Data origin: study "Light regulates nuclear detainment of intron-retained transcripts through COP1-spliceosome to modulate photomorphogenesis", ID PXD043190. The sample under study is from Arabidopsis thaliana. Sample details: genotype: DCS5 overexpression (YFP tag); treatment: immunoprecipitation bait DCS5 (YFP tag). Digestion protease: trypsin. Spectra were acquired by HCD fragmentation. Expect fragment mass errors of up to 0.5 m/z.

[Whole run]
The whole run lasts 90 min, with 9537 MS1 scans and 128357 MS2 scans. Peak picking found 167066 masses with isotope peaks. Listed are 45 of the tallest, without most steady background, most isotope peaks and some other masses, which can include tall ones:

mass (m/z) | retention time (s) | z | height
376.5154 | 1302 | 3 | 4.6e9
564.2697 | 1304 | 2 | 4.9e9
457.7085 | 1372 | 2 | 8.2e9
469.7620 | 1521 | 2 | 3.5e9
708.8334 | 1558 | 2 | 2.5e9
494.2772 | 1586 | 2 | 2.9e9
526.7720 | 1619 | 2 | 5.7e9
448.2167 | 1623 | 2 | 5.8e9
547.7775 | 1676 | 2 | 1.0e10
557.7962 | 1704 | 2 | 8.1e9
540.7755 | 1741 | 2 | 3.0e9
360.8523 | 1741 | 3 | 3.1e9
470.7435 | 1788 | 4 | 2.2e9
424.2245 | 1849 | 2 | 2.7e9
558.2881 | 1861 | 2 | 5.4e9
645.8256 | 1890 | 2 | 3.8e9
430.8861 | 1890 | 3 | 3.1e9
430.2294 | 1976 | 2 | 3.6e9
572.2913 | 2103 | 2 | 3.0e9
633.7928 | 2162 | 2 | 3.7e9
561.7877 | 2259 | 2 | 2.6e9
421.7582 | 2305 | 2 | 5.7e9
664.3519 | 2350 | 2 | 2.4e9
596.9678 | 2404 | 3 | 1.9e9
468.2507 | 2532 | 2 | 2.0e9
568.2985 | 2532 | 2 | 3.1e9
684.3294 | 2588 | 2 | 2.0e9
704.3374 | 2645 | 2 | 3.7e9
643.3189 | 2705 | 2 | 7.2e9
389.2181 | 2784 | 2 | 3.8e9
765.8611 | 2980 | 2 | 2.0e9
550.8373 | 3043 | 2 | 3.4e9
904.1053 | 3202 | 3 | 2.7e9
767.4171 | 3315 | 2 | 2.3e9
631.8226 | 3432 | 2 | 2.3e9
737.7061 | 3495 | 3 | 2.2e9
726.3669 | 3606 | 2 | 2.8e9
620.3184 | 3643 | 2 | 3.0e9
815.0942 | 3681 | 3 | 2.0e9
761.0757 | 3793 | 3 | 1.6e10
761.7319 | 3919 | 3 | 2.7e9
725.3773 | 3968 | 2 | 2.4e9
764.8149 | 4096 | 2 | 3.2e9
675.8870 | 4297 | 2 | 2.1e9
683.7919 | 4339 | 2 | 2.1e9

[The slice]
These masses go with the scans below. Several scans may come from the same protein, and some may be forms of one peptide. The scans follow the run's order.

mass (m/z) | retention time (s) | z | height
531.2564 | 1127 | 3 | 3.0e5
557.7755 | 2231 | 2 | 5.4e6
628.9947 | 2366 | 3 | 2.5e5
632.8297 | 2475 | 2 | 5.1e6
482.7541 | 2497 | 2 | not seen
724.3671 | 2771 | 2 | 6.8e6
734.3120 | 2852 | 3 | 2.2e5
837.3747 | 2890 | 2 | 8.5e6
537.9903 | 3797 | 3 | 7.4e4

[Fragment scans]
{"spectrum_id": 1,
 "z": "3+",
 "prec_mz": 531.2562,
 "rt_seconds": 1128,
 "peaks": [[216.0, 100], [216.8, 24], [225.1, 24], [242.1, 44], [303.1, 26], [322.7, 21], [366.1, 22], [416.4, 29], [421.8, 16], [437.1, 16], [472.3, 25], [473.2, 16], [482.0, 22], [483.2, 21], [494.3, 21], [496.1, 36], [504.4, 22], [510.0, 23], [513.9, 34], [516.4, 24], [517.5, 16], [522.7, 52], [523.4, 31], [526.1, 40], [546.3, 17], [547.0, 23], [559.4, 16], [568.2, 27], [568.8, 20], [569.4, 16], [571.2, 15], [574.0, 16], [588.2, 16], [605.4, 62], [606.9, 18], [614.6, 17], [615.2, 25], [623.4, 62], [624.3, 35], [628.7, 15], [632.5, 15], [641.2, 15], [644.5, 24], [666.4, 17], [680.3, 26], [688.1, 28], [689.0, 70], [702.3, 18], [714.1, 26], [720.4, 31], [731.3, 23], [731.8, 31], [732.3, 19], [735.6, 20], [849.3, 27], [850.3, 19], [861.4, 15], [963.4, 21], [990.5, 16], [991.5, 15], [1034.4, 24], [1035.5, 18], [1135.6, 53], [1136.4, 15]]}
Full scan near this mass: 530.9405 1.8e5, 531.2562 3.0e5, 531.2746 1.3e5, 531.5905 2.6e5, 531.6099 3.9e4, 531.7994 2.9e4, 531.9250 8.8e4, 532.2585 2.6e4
Best candidate: SQLQTANEDTDNKK (99%)
Annotation:
- 216.0: b2
- 689.0: y12 2+
- 605.4: y5
- 1135.6: y10
- 720.4: y6
- 568.2: y10 2+
- 849.3: y7
- 303.1: y5 2+
- 1034.4: y9
- 504.4: y4
- 494.3: b9 2+
- 963.4: y8
- 850.3: y7 isotope
- 702.3: y6-H2O
- 1035.5: y9 isotope
- 437.1: b8 2+
- 632.5: y11 2+
- 1136.4: y10 isotope

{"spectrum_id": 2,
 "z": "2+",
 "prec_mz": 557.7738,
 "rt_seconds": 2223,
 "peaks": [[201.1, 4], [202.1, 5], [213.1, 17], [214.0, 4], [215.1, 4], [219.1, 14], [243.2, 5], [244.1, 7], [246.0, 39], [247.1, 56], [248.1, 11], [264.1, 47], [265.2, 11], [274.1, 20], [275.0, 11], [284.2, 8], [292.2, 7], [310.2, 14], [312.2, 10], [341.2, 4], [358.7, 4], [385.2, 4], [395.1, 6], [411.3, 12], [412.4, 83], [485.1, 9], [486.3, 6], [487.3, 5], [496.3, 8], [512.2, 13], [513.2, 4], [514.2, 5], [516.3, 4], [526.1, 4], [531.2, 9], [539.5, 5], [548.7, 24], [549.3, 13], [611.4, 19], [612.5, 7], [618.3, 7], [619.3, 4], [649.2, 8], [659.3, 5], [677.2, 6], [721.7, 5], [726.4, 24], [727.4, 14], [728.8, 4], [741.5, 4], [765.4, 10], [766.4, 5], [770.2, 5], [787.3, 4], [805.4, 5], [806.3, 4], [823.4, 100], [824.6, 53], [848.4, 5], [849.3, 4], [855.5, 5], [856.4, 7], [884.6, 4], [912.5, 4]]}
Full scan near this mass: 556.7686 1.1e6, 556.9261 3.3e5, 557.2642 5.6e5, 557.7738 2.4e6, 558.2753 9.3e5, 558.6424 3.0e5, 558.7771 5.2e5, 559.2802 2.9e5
Best candidate: QYPDVTTYK (99%)
Annotation:
- 823.4: y7
- 412.4: y7 2+
- 824.6: y7 isotope
- 264.1: a2
- 726.4: y6
- 548.7: p-H2O 2+
- 274.1: b2-H2O
- 611.4: y5
- 310.2: y2
- 727.4: y6 isotope
- 512.2: y4
- 411.3: y3
- 612.5: y5 isotope
- 787.3: b7-H2O
- 513.2: y4 isotope

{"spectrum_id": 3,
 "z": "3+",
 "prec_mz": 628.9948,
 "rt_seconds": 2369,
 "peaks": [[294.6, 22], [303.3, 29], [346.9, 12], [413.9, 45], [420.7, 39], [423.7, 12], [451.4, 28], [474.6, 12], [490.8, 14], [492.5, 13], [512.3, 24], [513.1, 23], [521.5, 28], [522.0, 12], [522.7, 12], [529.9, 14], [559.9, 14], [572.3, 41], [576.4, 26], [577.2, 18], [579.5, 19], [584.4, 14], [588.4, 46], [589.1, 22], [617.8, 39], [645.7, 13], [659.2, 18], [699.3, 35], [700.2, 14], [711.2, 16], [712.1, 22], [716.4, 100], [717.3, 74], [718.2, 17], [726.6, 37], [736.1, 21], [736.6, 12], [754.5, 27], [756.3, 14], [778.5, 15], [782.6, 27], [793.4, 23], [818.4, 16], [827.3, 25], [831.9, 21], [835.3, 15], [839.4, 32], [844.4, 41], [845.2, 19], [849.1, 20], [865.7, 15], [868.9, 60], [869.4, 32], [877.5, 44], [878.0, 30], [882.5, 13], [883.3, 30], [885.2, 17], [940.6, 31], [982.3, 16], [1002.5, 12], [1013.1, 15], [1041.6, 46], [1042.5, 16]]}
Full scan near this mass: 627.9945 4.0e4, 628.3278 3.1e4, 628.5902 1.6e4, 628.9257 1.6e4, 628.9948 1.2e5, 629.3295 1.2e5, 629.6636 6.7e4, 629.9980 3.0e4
Best candidate: MGNLRPLTGTQGEIRQN (99%)
Annotation:
- 716.4: y6
- 1041.6: b10
- 844.4: y7
- 572.3: b5
- 940.6: b9
- 883.3: b8
- 521.5: b10 2+
- 512.3: y4-H2O or b10-H2O 2+
- 849.1: y15 2+
- 845.2: y7 isotope
- 659.2: y5
- 1042.5: b10 isotope
- 490.8: y13 3+
- 1002.5: y9

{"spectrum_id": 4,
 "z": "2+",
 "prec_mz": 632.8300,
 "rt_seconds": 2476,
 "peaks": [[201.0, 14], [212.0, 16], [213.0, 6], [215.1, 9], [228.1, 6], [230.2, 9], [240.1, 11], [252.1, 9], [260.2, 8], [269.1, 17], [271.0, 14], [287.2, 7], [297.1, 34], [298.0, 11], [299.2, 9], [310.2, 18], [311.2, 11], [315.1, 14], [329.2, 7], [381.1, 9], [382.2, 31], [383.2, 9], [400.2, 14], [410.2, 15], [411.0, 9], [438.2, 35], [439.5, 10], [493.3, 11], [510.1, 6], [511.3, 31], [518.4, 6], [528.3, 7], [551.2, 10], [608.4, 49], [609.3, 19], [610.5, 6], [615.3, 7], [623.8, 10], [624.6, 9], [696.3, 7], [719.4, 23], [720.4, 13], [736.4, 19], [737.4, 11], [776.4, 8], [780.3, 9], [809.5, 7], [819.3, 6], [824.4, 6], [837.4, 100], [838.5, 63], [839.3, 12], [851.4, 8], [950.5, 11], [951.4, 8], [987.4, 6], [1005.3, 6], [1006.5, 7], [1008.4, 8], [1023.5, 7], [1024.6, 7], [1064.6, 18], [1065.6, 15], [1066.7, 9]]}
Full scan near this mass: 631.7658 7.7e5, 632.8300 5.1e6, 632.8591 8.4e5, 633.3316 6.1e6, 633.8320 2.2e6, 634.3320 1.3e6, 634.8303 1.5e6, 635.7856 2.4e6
Best candidate: EAGGITQGIGAYK (99%)
Annotation:
- 837.4: y8
- 838.5: y8 isotope
- 608.4: y6
- 438.2: y4
- 297.1: b4-H2O
- 511.3: b6-H2O
- 736.4: y7
- 609.3: y6 isotope
- 310.2: y2
- 1064.6: y11
- 410.2: b5-H2O
- 400.2: a5
- 201.0: b2
- 315.1: b4
- 950.5: y9
- 240.1: b3-H2O
- 737.4: y7 isotope
- 623.8: p-H2O 2+
- 551.2: y5
- 381.1: y3
- 230.2: a3
- 951.4: y9 isotope
- 696.3: b8-H2O
- 287.2: a4
- 809.5: b9-H2O
- 819.3: y8-H2O

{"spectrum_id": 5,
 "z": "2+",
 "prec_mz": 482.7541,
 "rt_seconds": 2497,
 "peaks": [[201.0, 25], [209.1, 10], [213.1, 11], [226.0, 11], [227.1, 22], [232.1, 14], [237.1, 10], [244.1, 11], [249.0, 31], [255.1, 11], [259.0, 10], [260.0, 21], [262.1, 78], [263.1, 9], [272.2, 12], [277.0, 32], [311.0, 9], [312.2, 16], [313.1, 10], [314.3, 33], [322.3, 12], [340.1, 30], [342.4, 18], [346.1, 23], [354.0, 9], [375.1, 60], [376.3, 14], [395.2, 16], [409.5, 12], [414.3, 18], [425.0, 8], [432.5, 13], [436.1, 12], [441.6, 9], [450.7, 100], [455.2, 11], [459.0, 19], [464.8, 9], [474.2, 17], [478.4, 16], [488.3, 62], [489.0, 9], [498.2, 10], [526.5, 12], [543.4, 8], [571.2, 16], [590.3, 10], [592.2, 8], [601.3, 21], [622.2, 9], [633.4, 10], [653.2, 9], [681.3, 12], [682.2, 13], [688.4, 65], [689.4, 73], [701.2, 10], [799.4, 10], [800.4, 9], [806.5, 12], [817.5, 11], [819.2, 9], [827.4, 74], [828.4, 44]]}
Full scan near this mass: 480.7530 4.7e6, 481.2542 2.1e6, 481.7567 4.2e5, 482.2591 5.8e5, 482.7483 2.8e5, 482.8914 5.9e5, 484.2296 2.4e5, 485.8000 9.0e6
Best candidate: M(+15.99)ESLLLDK (99%)
Annotation:
- 262.1: y2
- 688.4: y6
- 488.3: y4
- 375.1: y3
- 277.0: b2
- 249.0: a2
- 346.1: b3-H2O
- 601.3: y5
- 244.1: y2-H2O
- 817.5: y7
- 799.4: y7-H2O
- 590.3: b5
- 259.0: b2-H2O

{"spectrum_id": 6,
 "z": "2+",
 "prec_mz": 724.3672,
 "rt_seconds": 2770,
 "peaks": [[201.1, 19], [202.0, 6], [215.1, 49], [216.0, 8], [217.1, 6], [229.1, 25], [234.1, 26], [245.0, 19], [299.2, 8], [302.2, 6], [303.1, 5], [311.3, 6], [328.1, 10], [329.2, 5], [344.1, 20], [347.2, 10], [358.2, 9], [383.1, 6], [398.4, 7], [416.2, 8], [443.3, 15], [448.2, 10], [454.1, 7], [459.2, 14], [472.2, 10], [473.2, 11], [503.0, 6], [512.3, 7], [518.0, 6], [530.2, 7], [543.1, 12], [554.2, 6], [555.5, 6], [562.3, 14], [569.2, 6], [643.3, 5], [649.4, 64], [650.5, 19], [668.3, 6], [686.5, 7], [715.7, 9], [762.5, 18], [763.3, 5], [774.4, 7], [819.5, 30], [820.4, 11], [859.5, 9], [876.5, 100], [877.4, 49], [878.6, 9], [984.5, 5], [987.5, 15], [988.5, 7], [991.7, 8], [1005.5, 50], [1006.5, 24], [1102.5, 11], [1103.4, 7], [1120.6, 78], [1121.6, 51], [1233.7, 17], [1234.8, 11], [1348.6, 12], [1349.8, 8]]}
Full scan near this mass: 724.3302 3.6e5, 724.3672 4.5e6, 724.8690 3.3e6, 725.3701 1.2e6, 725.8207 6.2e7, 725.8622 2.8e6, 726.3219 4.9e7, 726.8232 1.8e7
Best candidate: VDIDEGGISNTISK (99%)
Annotation:
- 876.5: y9
- 1120.6: y11
- 649.4: y6
- 1121.6: y11 isotope
- 1005.5: y10
- 877.4: y9 isotope
- 215.1: b2
- 819.5: y8
- 234.1: y2
- 1006.5: y10 isotope
- 650.5: y6 isotope
- 762.5: y7
- 1233.7: y12
- 987.5: y10-H2O
- 443.3: b4
- 562.3: y5
- 1348.6: y13
- 820.4: y8 isotope
- 1234.8: y12 isotope
- 1102.5: y11-H2O
- 328.1: b3
- 448.2: y4
- 347.2: y3
- 859.5: y9-NH3
- 1103.4: y11-H2O isotope
- 686.5: b7
- 554.2: b5-H2O
- 668.3: b7-H2O
- 763.3: y7 isotope

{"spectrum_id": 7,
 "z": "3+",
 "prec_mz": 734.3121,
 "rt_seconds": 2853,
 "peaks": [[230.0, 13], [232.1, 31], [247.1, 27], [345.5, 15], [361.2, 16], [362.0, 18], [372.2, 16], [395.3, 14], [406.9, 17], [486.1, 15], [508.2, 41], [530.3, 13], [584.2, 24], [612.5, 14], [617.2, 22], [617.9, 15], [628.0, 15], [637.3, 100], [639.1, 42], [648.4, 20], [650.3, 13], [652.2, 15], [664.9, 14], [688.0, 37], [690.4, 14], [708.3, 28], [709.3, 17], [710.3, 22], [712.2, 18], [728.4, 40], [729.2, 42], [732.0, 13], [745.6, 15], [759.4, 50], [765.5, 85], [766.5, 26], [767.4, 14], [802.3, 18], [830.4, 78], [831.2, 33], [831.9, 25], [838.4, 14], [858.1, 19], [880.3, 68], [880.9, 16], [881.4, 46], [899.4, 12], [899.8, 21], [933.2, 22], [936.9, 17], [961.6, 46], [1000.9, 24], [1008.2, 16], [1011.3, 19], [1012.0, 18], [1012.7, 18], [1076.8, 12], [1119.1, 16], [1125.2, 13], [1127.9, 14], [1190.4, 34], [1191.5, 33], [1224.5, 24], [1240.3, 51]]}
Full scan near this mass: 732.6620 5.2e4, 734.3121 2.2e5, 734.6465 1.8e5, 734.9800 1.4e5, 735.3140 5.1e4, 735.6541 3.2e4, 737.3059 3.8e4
Best candidate: EREDASAAMDNMDGAELYGR (99%)
Annotation:
- 637.3: y5
- 765.5: y7
- 830.4: b8
- 880.3: y8
- 1240.3: y11
- 759.4: b7
- 961.6: b9
- 508.2: y4
- 728.4: p-H2O 3+
- 1190.4: b11
- 831.2: b8 isotope
- 232.1: y2
- 708.3: y6
- 766.5: y7 isotope
- 584.2: b5-NH3
- 1011.3: y9
- 709.3: y6 isotope
- 395.3: y3
- 690.4: y6-H2O
- 838.4: b16-H2O 2+
- 530.3: b4

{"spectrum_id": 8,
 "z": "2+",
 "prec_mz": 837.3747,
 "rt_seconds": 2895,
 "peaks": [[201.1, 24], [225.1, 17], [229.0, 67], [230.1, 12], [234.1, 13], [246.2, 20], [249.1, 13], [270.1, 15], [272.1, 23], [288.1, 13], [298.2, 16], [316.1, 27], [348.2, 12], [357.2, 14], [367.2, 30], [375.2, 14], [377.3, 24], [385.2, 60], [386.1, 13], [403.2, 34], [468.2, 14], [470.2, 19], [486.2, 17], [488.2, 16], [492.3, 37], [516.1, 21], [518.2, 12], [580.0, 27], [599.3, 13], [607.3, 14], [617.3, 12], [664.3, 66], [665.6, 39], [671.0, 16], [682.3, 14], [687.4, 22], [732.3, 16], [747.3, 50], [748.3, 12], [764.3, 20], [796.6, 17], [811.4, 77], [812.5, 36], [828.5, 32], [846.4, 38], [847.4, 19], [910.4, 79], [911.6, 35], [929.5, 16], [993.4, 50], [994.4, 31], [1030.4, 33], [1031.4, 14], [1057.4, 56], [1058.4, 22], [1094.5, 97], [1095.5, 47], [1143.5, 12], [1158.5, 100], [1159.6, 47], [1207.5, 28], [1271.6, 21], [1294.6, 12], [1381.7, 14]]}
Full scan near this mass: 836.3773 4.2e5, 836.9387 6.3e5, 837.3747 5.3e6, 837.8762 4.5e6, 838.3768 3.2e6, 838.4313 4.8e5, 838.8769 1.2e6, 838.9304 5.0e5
Best candidate: no peptide assigned

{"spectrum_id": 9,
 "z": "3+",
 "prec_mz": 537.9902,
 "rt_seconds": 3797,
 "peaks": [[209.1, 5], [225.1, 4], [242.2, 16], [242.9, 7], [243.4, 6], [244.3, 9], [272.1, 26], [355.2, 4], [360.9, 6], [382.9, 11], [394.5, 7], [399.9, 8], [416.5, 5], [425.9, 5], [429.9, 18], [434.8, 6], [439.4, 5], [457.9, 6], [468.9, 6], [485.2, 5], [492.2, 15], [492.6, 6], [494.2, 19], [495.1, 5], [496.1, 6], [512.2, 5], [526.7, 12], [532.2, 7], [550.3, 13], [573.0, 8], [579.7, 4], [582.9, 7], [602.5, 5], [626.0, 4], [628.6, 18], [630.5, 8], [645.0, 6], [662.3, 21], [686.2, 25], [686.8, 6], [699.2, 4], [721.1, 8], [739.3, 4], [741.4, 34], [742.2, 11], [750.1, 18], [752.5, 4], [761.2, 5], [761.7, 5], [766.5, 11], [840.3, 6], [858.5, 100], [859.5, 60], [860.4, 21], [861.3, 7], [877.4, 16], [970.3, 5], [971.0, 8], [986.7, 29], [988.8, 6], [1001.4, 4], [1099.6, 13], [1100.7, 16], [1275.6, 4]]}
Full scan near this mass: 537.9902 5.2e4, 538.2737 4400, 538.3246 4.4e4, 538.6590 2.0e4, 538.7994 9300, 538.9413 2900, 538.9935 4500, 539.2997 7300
Best candidate: IQDGVLKPVGLGFIR (50%) or IQDGVLKPVGLGFLR (50%)
Annotation, taking the likeliest candidate:
- 858.5: y8
- 859.5: y8 isotope
- 741.4: y14-NH3 2+ or y14-H2O 2+
- 986.7: y9
- 686.2: y13 2+
- 662.3: y6
- 494.2: y9 2+
- 429.9: y8 2+
- 750.1: y14 2+
- 628.6: y12 2+
- 242.2: b2
- 492.2: y4
- 1099.6: y10
- 550.3: y10 2+
- 225.1: b2-NH3

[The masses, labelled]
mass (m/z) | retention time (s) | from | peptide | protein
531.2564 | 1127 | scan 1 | SQLQTANEDTDNKK | CASP
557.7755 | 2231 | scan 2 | QYPDVTTYK | At2g35010
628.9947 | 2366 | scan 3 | MGNLRPLTGTQGEIRQN | PER22
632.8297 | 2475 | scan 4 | EAGGITQGIGAYK | At1g17220
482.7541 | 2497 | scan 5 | M(+15.99)ESLLLDK | CASP
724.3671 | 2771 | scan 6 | VDIDEGGISNTISK | At2g35010
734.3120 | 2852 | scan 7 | EREDASAAMDNMDGAELYGR | hypothetical protein (A0A178WKP3)
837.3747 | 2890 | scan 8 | unlabelled | -
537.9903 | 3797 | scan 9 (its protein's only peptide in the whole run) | IQDGVLKPVGLGFIR (I or L uncertain) | UGT84A3 (or a close relative) (rests on one peptide)

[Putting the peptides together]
- Scans 1 and 5: 2 peptides of Protein CASP (CASP, Q9LS42). These scans cover residues 284-297 and 408-415 of its 689 residues.
- Scans 2 and 6: 2 peptides of Thioredoxin O1, mitochondrial (At2g35010, O64764). These scans cover residues 134-156 of its 194 residues.